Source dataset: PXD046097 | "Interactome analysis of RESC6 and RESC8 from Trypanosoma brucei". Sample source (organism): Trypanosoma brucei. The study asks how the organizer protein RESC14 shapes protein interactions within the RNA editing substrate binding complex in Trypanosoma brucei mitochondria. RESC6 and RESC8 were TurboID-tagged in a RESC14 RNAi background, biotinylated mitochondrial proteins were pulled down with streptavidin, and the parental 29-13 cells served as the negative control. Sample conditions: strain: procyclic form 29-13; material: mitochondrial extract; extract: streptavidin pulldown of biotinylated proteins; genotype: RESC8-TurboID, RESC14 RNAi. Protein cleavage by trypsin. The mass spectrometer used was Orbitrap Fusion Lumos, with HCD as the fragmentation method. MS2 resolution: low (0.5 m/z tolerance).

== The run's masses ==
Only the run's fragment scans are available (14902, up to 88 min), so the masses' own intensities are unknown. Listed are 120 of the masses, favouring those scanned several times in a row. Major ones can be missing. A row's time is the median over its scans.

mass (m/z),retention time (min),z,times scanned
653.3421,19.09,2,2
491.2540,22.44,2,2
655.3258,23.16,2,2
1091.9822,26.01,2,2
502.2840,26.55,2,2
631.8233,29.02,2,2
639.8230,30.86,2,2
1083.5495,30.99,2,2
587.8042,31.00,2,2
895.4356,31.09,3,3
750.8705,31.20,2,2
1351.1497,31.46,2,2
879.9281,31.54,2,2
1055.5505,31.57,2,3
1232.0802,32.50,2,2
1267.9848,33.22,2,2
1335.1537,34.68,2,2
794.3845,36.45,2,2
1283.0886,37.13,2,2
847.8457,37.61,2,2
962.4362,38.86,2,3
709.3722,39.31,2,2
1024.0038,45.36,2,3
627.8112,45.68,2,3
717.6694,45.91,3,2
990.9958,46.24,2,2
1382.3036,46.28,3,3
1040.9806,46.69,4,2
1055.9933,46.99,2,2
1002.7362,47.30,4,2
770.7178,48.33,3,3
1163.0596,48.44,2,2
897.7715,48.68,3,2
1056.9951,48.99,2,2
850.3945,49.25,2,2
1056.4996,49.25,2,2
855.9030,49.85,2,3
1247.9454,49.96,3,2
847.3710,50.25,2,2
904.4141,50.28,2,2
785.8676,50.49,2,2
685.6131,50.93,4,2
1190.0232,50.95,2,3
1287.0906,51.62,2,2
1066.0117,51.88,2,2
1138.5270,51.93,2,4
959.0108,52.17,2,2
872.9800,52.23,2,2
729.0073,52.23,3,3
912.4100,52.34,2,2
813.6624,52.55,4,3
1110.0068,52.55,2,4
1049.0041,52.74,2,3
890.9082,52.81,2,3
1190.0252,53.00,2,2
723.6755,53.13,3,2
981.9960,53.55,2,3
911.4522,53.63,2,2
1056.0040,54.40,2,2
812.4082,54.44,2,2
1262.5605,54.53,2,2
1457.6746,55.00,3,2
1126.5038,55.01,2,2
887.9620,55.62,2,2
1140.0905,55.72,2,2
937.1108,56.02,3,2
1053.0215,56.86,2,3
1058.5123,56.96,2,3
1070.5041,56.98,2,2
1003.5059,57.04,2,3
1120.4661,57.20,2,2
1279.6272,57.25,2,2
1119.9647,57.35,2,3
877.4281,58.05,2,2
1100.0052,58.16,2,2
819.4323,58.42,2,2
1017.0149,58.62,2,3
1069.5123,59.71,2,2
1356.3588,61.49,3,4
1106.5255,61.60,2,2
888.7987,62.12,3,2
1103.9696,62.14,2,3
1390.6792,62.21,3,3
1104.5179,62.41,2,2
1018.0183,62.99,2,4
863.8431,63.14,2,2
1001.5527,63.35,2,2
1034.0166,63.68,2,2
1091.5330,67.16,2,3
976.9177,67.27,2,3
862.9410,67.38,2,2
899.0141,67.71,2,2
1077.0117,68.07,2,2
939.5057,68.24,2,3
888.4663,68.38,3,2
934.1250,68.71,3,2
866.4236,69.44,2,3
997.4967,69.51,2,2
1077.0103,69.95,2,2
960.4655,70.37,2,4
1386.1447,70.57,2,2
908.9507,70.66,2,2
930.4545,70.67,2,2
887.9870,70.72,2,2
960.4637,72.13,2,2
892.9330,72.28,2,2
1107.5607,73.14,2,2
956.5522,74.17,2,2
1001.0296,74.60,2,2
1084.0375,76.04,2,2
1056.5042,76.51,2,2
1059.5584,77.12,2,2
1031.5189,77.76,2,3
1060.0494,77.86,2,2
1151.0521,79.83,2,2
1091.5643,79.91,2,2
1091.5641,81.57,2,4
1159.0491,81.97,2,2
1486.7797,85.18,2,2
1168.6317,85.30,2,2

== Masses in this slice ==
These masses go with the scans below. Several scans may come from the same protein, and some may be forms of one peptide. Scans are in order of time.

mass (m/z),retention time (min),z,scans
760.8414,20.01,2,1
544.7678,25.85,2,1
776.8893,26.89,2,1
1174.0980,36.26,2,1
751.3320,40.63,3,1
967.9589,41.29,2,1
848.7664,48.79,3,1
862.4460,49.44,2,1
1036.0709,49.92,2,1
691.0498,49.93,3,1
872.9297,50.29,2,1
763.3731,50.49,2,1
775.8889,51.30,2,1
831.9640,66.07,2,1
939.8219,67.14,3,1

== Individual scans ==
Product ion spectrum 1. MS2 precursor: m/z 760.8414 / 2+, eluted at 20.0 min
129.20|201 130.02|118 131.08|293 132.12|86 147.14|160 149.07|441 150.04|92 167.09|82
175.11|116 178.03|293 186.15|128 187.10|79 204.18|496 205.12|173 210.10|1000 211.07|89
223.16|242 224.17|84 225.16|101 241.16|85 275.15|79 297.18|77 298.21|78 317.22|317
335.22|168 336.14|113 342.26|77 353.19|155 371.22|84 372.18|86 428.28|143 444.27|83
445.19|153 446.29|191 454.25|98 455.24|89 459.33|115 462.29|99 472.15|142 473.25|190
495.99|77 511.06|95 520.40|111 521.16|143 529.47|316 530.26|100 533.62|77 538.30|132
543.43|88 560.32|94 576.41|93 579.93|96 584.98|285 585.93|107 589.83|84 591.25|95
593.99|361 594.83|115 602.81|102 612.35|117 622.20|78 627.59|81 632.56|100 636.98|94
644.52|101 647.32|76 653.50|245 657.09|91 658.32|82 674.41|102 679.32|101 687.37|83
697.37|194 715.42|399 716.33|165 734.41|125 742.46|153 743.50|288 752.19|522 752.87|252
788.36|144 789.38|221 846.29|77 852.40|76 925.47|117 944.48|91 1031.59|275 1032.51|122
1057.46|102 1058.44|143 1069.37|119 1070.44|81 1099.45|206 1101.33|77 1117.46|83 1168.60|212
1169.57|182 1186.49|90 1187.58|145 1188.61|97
Fragment matches: 147.14: y1; 186.15: y2-H2O; 204.18: y2; 317.22: y3; 335.22: b3-H2O; 353.19: b3; 428.28: y4-H2O; 446.29: y4; 462.29: a4; 473.25: b4-NH3; 560.32: b5-NH3; 584.98: y11^2; 653.50: y12^2; 674.41: b6-NH3; 715.42: y7; 716.33: y7 iso1; 752.19: prec-H2O^2; 788.36: b7-H2O; 789.38: b7-NH3; 846.29: b8-NH3; 944.48: y9; 1031.59: y10; 1032.51: y10 iso1; 1057.46: b10-H2O; 1058.44: b10-NH3; 1168.60: y11; 1169.57: y11 iso1; 1186.49: b11-H2O
First choice: QSHHSNDGPDELGK
Confidence: 0.99

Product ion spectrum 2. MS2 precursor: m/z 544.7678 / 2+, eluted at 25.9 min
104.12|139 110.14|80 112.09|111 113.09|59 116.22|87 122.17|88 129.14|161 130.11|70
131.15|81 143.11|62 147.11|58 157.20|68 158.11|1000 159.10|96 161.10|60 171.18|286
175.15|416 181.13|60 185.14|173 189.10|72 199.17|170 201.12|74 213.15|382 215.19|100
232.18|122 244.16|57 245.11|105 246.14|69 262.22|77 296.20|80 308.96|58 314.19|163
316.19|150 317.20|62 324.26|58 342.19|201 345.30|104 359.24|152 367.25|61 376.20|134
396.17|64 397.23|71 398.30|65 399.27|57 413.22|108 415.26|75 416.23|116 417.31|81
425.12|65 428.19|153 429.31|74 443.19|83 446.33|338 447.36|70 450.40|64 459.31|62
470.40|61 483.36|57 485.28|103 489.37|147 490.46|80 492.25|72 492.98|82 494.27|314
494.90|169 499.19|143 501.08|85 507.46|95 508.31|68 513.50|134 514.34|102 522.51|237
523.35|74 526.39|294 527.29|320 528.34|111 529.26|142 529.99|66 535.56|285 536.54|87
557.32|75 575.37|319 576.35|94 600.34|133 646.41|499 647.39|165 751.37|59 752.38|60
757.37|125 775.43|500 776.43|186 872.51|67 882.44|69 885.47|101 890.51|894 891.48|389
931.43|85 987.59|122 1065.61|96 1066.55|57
Fragment matches: 157.20: y1-H2O; 158.11: y1-NH3; 171.18: a2; 175.15: y1; 181.13: b2-H2O; 199.17: b2; 215.19: y2-NH3; 232.18: y2; 296.20: b3-H2O; 314.19: b3; 345.30: y3; 415.26: a4; 425.12: b4-H2O; 443.19: b4; 446.33: y4; 447.36: y4 iso1; 494.27: y9^2; 557.32: y5-H2O; 575.37: y5; 576.35: y5 iso1; 646.41: y6; 647.39: y6 iso1; 775.43: y7; 776.43: y7 iso1; 872.51: y8-H2O; 890.51: y8; 891.48: y8 iso1; 987.59: y9
First choice: TPDEAETIGR
Confidence: 0.99

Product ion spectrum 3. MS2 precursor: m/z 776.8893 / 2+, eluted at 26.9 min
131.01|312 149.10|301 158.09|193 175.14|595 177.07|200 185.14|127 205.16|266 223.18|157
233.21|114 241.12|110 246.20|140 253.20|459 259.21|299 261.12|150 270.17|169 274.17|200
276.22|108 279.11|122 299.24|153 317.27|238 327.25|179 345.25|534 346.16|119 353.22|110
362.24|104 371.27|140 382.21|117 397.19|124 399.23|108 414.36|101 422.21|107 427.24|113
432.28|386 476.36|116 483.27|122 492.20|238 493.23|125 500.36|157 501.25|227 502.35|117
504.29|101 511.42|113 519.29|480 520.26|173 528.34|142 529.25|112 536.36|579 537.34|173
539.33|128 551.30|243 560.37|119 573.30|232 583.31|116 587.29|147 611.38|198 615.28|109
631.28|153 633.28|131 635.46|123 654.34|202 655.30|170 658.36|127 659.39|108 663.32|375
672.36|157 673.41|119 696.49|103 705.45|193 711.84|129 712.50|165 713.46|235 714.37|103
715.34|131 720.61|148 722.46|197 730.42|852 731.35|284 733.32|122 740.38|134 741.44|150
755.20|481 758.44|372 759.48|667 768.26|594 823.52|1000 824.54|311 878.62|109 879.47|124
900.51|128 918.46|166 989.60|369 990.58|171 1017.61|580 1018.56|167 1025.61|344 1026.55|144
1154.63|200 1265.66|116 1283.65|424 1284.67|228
Fragment matches: 175.14: y1; 253.20: b2-NH3; 259.21: y2-NH3; 270.17: b2; 276.22: y2; 371.27: a3; 382.21: b3-NH3; 399.23: b3; 500.36: a4; 511.42: b4-NH3; 519.29: y4-NH3; 520.26: y4-NH3 iso1; 528.34: b4; 536.36: y4; 537.34: y4 iso1; 587.29: a5; 615.28: b5; 635.46: y5; 705.45: y6-NH3; 712.50: b6-H2O; 720.61: y12^2; 722.46: y6; 730.42: b6; 731.35: b6 iso1; 768.26: prec-H2O^2; 823.52: y7; 824.54: y7 iso1; 900.51: b8-H2O; 918.46: b8; 1017.61: b9; 1018.56: b9 iso1; 1025.61: y9; 1026.55: y9 iso1; 1154.63: y10; 1265.66: y11-H2O; 1283.65: y11; 1284.67: y11 iso1
First choice: IREESDTSVPYTR
Confidence: 0.99

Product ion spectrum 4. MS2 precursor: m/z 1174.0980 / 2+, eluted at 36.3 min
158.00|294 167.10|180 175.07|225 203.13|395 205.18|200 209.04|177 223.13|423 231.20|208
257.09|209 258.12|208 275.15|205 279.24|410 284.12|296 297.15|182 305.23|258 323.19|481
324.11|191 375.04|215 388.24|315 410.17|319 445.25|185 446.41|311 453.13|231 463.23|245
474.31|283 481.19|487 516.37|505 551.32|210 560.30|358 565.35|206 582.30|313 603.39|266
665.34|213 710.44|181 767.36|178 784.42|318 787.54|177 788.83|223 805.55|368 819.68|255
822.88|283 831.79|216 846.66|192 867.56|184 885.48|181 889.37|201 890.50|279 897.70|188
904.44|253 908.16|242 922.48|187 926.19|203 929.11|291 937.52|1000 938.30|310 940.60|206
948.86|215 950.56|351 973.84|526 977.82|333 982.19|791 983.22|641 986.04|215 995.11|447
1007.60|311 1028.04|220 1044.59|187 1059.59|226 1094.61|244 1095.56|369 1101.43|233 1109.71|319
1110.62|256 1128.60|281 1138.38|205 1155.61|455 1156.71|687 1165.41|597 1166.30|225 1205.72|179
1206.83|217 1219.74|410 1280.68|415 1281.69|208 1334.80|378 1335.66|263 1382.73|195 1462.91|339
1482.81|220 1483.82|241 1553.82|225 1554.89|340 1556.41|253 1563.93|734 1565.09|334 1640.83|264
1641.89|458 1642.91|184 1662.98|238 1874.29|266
Fragment matches: 203.13: a2; 231.20: b2; 275.15: y2; 388.24: y3; 474.31: b4; 516.37: y4; 767.36: b7-NH3; 784.42: b7; 819.68: y7; 867.56: b8-H2O; 885.48: b8; 890.50: y8; 937.52: y17^2; 1128.60: b10; 1165.41: prec-H2O^2; 1219.74: y11; 1334.80: y12; 1335.66: y12 iso1; 1462.91: y13; 1563.93: y14; 1565.09: y14 iso1; 1662.98: y15
First choice: VMENPNVTKDELSASTDKLQK
Confidence: 0.99

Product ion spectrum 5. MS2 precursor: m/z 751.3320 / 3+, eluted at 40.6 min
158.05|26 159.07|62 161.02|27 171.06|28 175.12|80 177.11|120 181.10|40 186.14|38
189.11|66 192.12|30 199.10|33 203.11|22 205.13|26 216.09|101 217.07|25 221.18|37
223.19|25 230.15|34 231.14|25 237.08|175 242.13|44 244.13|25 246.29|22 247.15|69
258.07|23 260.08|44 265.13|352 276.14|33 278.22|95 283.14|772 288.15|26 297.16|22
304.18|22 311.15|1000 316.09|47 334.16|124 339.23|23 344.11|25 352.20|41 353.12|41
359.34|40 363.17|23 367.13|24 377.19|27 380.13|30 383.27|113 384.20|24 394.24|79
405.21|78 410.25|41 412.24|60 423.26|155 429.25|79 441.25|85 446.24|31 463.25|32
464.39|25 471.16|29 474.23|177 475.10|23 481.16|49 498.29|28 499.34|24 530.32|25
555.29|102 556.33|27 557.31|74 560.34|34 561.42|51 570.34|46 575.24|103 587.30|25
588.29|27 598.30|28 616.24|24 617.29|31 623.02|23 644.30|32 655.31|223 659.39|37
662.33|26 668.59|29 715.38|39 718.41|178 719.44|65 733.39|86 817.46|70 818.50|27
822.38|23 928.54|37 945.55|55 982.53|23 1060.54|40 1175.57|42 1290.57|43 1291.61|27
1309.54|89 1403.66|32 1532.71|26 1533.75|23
Fragment matches: 175.12: y1; 199.10: b2-NH3; 216.09: b2; 278.22: y5^2; 344.11: b3; 383.27: y3; 384.20: y3 iso1; 498.29: y4; 555.29: y5; 556.33: y5 iso1; 575.24: b5-NH3; 718.41: y6 or b12^2; 817.46: y7; 818.50: y7 iso1; 1060.54: y9; 1175.57: y10; 1403.66: y12; 1532.71: y13; 1533.75: y13 iso1
First choice: SQQTFQELDDDQVYGDAHR
Confidence: 0.99

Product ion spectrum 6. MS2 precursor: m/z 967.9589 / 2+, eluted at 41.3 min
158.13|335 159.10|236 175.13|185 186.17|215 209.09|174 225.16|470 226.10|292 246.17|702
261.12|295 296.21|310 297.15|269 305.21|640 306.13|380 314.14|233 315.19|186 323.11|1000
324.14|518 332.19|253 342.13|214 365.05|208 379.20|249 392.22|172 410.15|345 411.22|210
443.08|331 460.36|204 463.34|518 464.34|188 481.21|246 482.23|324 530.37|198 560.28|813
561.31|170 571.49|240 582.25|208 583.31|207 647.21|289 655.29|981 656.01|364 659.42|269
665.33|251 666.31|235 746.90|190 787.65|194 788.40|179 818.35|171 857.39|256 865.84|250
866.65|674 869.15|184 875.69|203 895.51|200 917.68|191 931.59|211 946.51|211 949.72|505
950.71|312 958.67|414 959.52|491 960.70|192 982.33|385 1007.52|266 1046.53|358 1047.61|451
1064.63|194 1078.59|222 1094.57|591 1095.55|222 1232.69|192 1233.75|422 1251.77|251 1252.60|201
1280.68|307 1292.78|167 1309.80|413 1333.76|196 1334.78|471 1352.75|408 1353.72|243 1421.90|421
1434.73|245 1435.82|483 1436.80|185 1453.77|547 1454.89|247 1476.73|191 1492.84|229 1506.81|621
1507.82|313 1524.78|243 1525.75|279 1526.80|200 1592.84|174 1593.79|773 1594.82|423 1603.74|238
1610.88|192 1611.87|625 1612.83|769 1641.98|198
Against scan 2, this peptide measures about 846.38 Da heavier. The peaks in common include that scan's b3 and b4. Shifted by that mass, divided by the ion's charge: scan 2's y2 to 1078.59 (y9 here), y4 to 1292.78 (y11 here), y5 to 1421.90 (y12 here), y6 to 1492.84 (y13 here), y9^2 to 917.68 (y16^2 here).
Fragment matches: 261.12: y2; 296.21: b3-H2O; 314.14: b3; 332.19: y3; 443.08: b4; 460.36: y4; 746.90: y13^2; 857.39: b8; 869.15: y15^2; 917.68: y16^2; 958.67: prec-H2O^2; 1078.59: y9; 1292.78: y11; 1421.90: y12; 1492.84: y13; 1603.74: b14
First choice: TPDEAETIGRFEEQANK
Confidence: 0.90

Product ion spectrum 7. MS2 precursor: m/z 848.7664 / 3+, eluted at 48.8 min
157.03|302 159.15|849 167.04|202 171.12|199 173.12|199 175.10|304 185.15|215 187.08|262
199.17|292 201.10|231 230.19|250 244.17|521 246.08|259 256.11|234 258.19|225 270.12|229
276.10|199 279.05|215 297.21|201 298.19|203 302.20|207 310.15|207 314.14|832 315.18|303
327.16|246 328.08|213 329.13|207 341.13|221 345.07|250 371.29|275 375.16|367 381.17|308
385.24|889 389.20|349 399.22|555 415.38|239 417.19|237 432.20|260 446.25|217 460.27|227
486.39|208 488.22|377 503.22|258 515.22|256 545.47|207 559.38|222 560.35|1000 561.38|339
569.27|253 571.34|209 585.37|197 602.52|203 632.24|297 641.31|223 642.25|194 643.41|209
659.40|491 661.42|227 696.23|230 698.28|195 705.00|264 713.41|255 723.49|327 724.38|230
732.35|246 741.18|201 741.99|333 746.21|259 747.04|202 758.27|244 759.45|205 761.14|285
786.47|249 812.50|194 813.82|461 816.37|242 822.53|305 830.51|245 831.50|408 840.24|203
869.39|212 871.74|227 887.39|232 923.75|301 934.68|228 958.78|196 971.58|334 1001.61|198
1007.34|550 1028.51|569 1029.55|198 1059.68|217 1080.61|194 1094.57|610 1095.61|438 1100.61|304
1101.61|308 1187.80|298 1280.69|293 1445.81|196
Fragment matches: -
First choice: no reliable match

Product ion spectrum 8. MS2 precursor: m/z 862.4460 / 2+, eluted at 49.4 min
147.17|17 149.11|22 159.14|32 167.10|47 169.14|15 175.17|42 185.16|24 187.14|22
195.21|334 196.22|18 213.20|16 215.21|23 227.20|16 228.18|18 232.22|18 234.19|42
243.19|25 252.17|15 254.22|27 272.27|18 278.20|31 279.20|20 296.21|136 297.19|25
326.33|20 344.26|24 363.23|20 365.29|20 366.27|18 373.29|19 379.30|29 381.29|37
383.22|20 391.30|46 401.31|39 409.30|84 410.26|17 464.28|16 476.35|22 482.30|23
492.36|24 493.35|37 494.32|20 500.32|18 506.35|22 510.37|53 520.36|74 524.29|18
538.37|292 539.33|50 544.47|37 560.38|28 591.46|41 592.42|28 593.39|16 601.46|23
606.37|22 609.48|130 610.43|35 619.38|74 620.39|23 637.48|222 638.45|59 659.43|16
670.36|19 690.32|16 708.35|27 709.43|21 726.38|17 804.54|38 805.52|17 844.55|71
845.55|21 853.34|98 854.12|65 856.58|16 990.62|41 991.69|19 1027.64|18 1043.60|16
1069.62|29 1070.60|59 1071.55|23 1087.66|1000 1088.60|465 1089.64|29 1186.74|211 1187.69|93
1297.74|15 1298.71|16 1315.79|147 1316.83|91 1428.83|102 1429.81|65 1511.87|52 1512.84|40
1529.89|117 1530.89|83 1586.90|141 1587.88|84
Fragment matches: 167.10: a2; 175.17: y1; 195.21: b2; 215.21: y2-NH3; 232.22: y2; 278.20: b3-H2O; 296.21: b3; 379.30: y3; 381.29: a4; 391.30: b4-H2O; 409.30: b4; 410.26: b4 iso1; 476.35: y4-NH3; 493.35: y4; 510.37: a5; 520.36: b5-H2O; 538.37: b5; 539.33: b5 iso1; 544.47: y10^2; 606.37: y5; 609.48: a6; 619.38: b6-H2O; 637.48: b6; 638.45: b6 iso1; 804.54: y7; 805.52: y7 iso1; 844.55: y8-NH3; 853.34: prec-H2O^2; 990.62: y9; 991.69: y9 iso1; 1069.62: y10-H2O; 1070.60: y10-NH3; 1071.55: y10-NH3 iso1; 1087.66: y10; 1088.60: y10 iso1; 1186.74: y11; 1187.69: y11 iso1; 1315.79: y12; 1316.83: y12 iso1; 1428.83: y13; 1429.81: y13 iso1; 1511.87: y14-H2O; 1529.89: y14; 1530.89: y14 iso1; 1586.90: y15; 1587.88: y15 iso1
First choice: HGTLEVPEGPTLNFGR
Confidence: 0.99

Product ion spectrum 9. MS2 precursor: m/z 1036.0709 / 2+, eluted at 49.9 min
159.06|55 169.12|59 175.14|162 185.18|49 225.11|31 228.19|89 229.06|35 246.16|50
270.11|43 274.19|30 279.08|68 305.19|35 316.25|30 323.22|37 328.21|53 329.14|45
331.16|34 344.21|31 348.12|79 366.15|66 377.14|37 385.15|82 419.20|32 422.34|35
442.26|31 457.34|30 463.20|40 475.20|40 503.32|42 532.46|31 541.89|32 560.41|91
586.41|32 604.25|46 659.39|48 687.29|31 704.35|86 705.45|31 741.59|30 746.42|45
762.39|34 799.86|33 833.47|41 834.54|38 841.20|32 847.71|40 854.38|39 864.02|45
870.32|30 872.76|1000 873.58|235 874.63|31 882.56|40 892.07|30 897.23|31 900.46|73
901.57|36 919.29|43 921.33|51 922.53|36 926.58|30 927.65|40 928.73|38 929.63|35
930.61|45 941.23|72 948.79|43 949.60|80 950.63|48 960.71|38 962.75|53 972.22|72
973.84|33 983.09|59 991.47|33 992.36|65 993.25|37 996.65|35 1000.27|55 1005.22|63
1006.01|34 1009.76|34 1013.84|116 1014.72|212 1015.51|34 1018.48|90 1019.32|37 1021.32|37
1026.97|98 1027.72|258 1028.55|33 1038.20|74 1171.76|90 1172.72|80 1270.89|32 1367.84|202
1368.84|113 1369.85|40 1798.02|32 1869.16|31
Fragment matches: 175.14: y1; 185.18: a2; 274.19: y2; 328.21: b3; 344.21: y3-NH3; 385.15: b4; 457.34: y4-H2O; 475.20: y4; 586.41: y11^2; 687.29: b6-NH3; 704.35: b6; 705.45: b6 iso1; 746.42: y7; 762.39: y14^2; 833.47: y8; 872.76: y16^2; 882.56: b8-H2O; 900.46: b8; 901.57: b8 iso1; 1026.97: prec-H2O^2; 1171.76: y11; 1172.72: y11 iso1; 1367.84: y13; 1368.84: y13 iso1; 1798.02: b17
First choice: VLDGYRPVPQLSTLGNSVR
Confidence: 0.99

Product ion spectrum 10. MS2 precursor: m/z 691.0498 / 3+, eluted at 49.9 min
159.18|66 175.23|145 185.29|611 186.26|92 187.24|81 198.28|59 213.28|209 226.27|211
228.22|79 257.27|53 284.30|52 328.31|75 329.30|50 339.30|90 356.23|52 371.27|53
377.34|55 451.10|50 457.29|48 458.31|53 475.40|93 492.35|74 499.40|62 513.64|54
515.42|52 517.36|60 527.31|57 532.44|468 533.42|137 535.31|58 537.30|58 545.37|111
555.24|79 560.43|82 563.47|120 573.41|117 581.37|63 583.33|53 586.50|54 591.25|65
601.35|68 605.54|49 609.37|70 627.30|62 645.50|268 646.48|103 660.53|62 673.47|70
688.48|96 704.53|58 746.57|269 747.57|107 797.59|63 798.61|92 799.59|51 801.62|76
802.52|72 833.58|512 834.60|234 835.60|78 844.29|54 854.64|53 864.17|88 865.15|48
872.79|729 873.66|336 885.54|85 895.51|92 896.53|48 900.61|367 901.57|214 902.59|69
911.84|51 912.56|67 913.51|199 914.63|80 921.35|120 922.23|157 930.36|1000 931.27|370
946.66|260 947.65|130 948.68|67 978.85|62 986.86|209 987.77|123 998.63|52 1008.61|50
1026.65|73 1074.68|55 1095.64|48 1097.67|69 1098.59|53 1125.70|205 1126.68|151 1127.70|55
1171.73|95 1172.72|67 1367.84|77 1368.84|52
Same neutral mass as scan 9, in a different charge state and at about the same time. Recurring here: that scan's y1, y4, y7, y8, y11, y11^2, y13 and y16^2.
Fragment matches: 175.23: y1; 185.29: a2; 213.28: b2; 257.27: y2-NH3; 328.31: b3; 458.31: y4-NH3; 475.40: y4; 499.40: b9^2; 515.42: y5-NH3; 532.44: y5; 533.42: y5 iso1; 563.47: b10^2; 586.50: y11^2; 645.50: y6; 646.48: y6 iso1; 704.53: b6; 746.57: y7; 747.57: y7 iso1; 801.62: b7; 833.58: y8; 834.60: y8 iso1; 844.29: y15^2; 872.79: y16^2; 900.61: b8; 901.57: b8 iso1; 921.35: y17-H2O^2; 930.36: y17^2; 946.66: y9; 947.65: y9 iso1; 986.86: y18^2; 1074.68: y10; 1125.70: b10; 1126.68: b10 iso1; 1171.73: y11; 1172.72: y11 iso1; 1367.84: y13; 1368.84: y13 iso1
First choice: VLDGYRPVPQLSTLGNSVR
Confidence: 0.99

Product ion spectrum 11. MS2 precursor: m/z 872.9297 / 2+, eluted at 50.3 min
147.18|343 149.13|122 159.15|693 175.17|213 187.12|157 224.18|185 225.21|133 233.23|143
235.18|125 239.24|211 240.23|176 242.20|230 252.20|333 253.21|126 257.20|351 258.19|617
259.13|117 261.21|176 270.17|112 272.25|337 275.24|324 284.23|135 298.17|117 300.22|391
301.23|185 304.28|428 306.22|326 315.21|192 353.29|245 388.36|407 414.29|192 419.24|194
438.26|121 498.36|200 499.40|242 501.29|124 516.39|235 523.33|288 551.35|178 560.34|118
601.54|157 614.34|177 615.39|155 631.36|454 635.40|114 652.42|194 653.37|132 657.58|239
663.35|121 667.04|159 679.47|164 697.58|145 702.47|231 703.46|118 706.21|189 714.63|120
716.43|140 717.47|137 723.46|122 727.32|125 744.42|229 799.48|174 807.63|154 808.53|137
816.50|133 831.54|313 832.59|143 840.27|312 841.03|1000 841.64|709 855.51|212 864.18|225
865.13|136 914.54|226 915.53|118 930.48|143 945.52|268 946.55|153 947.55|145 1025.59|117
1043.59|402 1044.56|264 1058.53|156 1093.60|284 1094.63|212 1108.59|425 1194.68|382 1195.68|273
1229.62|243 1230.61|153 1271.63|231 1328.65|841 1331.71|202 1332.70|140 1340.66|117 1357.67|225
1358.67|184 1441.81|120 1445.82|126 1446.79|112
Fragment matches: 147.18: y1; 159.15: immonium W; 257.20: y2-H2O; 258.19: y2-NH3; 272.25: a2; 275.24: y2; 300.22: b2; 388.36: y3; 414.29: b3; 498.36: y4-H2O; 499.40: y4-NH3; 516.39: y4; 523.33: a4; 551.35: b4; 635.40: b5-NH3; 652.42: b5; 702.47: y5; 703.46: y5 iso1; 723.46: y11^2; 799.48: b6; 816.50: y12^2; 831.54: y6; 832.59: y6 iso1; 864.18: prec-H2O^2; 914.54: b7; 915.53: b7 iso1; 946.55: y7; 1025.59: b8-H2O; 1043.59: b8; 1044.56: b8 iso1; 1093.60: y8; 1094.63: y8 iso1; 1194.68: y9; 1195.68: y9 iso1; 1229.62: b9; 1230.61: b9 iso1; 1331.71: y10; 1332.70: y10 iso1; 1340.66: b10-NH3; 1357.67: b10; 1358.67: b10 iso1; 1445.82: y11; 1446.79: y11 iso1
First choice: IWNHTFDEWQLQK
Confidence: 0.99

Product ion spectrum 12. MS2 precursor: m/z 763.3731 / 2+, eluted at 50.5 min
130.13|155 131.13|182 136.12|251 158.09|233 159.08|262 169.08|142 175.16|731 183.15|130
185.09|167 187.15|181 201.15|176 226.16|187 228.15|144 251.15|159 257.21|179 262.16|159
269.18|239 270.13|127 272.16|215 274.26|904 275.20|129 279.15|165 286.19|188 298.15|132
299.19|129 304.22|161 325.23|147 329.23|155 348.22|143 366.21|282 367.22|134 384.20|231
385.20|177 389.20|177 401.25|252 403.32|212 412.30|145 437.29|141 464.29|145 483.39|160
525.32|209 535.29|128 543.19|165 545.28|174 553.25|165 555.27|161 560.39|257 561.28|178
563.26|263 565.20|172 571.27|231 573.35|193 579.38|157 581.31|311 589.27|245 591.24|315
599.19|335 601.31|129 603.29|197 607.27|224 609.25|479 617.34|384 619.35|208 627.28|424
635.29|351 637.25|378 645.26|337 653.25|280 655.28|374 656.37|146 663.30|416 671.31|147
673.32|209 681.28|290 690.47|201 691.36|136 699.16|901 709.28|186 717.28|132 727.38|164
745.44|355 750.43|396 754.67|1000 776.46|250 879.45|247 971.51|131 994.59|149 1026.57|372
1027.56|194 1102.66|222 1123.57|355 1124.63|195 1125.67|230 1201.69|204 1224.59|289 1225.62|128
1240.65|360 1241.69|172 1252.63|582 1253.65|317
Fragment matches: 175.16: y1; 257.21: y2-NH3; 269.18: b2-NH3; 274.26: y2; 286.19: b2; 384.20: b3-NH3; 401.25: b3; 403.32: y3; 603.29: y5; 619.35: a5; 699.16: y11^2; 750.43: y6; 754.67: prec-H2O^2; 776.46: b6; 879.45: y7; 994.59: b8; 1026.57: y8; 1027.56: y8 iso1; 1123.57: b9; 1124.63: b9 iso1; 1125.67: y9; 1240.65: y10; 1241.69: y10 iso1; 1252.63: b10; 1253.65: b10 iso1
First choice: ERDVFEFAEEVR
Confidence: 0.99

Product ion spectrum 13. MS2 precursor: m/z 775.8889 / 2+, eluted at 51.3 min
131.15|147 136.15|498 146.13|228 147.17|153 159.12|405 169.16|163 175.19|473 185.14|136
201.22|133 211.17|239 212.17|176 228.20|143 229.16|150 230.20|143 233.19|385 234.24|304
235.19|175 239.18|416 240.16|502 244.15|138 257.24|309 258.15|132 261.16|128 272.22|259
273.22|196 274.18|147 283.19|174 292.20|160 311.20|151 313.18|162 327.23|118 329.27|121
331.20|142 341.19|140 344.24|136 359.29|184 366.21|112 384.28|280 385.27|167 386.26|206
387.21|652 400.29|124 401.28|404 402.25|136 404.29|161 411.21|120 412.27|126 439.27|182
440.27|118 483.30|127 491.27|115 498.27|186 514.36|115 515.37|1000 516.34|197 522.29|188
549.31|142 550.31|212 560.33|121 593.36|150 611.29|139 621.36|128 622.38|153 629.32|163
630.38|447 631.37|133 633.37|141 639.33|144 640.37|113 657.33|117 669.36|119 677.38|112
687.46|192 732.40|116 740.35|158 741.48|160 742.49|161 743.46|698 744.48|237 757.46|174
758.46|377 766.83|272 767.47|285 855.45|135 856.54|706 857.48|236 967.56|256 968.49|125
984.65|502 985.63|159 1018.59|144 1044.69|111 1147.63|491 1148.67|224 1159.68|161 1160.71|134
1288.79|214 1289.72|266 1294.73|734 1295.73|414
Fragment matches: 136.15: immonium Y; 175.19: y1; 229.16: a2; 239.18: b2-H2O; 240.16: b2-NH3; 257.24: b2; 384.28: y3-NH3; 386.26: b3-H2O; 387.21: b3-NH3; 401.28: y3; 402.25: y3 iso1; 404.29: b3; 498.27: y4-NH3; 515.37: y4; 516.34: y4 iso1; 549.31: b4-H2O; 550.31: b4-NH3; 630.38: y5; 631.37: y5 iso1; 677.38: b5-H2O; 743.46: y6; 744.48: y6 iso1; 856.54: y7; 857.48: y7 iso1; 967.56: y8-NH3; 968.49: y8-NH3 iso1; 984.65: y8; 985.63: y8 iso1; 1018.59: b8-H2O; 1147.63: y9; 1148.67: y9 iso1; 1294.73: y10; 1295.73: y10 iso1
First choice: QQFYQLLDNPER
Confidence: 0.99

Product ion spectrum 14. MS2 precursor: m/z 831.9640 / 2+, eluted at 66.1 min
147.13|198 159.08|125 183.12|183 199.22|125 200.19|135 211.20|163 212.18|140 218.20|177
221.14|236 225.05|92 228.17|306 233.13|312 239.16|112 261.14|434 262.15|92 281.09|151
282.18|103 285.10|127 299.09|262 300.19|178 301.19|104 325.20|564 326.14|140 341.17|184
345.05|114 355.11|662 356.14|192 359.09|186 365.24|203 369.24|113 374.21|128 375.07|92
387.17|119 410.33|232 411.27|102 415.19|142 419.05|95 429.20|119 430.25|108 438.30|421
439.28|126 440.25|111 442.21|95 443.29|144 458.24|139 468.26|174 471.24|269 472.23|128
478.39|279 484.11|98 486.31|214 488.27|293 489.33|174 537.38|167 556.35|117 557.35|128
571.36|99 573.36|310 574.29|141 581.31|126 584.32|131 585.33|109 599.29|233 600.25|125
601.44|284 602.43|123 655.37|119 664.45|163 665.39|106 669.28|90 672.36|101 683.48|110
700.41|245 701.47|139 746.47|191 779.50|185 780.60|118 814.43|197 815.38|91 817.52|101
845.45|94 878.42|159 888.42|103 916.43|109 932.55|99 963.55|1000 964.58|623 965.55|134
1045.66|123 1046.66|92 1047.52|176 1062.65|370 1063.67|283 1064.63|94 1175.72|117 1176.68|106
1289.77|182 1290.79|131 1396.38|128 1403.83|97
Fragment matches: 147.13: y1; 200.19: y2-H2O; 218.20: y2; 233.13: a2; 261.14: b2; 365.24: y3; 374.21: b3; 471.24: b4-NH3; 478.39: y4; 488.27: b4; 573.36: a5; 584.32: b5-NH3; 601.44: b5; 602.43: b5 iso1; 664.45: y6; 672.36: a6; 683.48: b6-NH3; 700.41: b6; 701.47: b6 iso1; 779.50: y7 or b7-H2O; 963.55: y9; 964.58: y9 iso1; 1062.65: y10; 1063.67: y10 iso1; 1175.72: y11; 1176.68: y11 iso1; 1289.77: y12; 1290.79: y12 iso1
First choice: YPLNIVPSDSVLFAK
Confidence: 0.99

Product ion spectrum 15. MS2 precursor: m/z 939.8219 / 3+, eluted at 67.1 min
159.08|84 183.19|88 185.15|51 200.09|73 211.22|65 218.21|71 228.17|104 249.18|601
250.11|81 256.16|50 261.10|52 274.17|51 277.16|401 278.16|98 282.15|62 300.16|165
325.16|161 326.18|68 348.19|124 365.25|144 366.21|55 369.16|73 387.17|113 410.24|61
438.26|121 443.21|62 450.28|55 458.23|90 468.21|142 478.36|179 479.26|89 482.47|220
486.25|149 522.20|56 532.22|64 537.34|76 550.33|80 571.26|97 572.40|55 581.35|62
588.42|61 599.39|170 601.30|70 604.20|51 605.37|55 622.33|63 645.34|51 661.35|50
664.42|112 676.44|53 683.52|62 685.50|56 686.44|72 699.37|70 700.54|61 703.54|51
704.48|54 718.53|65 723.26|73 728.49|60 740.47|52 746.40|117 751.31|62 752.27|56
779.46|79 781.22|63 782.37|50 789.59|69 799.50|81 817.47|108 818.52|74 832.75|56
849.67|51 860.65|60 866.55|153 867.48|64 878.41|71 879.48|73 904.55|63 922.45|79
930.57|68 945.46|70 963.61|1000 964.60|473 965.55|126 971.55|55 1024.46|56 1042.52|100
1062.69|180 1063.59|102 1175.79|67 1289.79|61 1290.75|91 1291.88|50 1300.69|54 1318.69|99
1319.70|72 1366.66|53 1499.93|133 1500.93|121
Against scan 14, this peptide measures about 1154.53 Da heavier. Recurring here: scan 14's y2, y3, y4, y6, y9, y10, y11 and y12.
Fragment matches: 183.19: y3^2; 218.21: y2; 249.18: a2; 277.16: b2; 348.19: b3; 365.25: y3; 478.36: y4; 482.47: y9^2; 550.33: b5; 588.42: y11^2; 645.34: y12^2; 664.42: y6; 779.46: y7; 866.55: y8; 867.48: y8 iso1; 922.45: b8-H2O; 963.61: y9; 964.60: y9 iso1; 1062.69: y10; 1063.59: y10 iso1; 1175.79: y11; 1289.79: y12; 1318.69: b11; 1319.70: b11 iso1; 1499.93: y14; 1500.93: y14 iso1
First choice: LYASDFENSKYPLNIVPSDSVLFAK
Confidence: 0.99

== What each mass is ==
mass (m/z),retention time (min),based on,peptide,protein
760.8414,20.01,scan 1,QSHHSNDGPDELGK,Uncharacterized protein (Q38F77)
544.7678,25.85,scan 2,TPDEAETIGR,PROP1-like PPR domain-containing protein (Q4GYS4)
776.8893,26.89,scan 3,IREESDTSVPYTR,Tb05.29K2.760
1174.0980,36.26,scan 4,VMENPNVTKDELSASTDKLQK,Tb06.4F7.750
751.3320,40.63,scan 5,SQQTFQELDDDQVYGDAHR,Tb05.29K2.760
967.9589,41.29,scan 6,TPDEAETIGRFEEQANK,PROP1-like PPR domain-containing protein (Q4GYS4)
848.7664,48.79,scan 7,unassigned,-
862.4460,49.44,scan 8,HGTLEVPEGPTLNFGR,PROP1-like PPR domain-containing protein (Q4GYS4)
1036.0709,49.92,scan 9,VLDGYRPVPQLSTLGNSVR,PROP1-like PPR domain-containing protein (Q4GYS4)
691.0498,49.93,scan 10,VLDGYRPVPQLSTLGNSVR,PROP1-like PPR domain-containing protein (Q4GYS4)
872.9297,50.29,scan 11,IWNHTFDEWQLQK,PROP1-like PPR domain-containing protein (Q4GYS4)
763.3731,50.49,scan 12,ERDVFEFAEEVR,Tb03.27F10.740
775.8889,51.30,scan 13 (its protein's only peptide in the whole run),QQFYQLLDNPER,Tb07.10C21.220 (rests on one peptide)
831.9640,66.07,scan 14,YPLNIVPSDSVLFAK,Uncharacterized protein (Q38AG1)
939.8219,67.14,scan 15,LYASDFENSKYPLNIVPSDSVLFAK,Uncharacterized protein (Q38AG1)

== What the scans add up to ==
- Scans 2, 6, 8, 9, 10 and 11: 5 peptides of PROP1-like PPR domain-containing protein (TB927.1.2990, Q4GYS4). These scans cover residues 502-531, 798-816 and 946-961 of its 1024 residues.
- Scans 3 and 5: 2 peptides of Uncharacterized protein (Tb05.29K2.760, Q57VV7). These scans cover residues 130-142 and 287-305 of its 493 residues.
- Scans 14 and 15: 2 peptides of Uncharacterized protein (Tb10.6k15.2510, Q38AG1). These scans cover residues 27-51 of its 255 residues.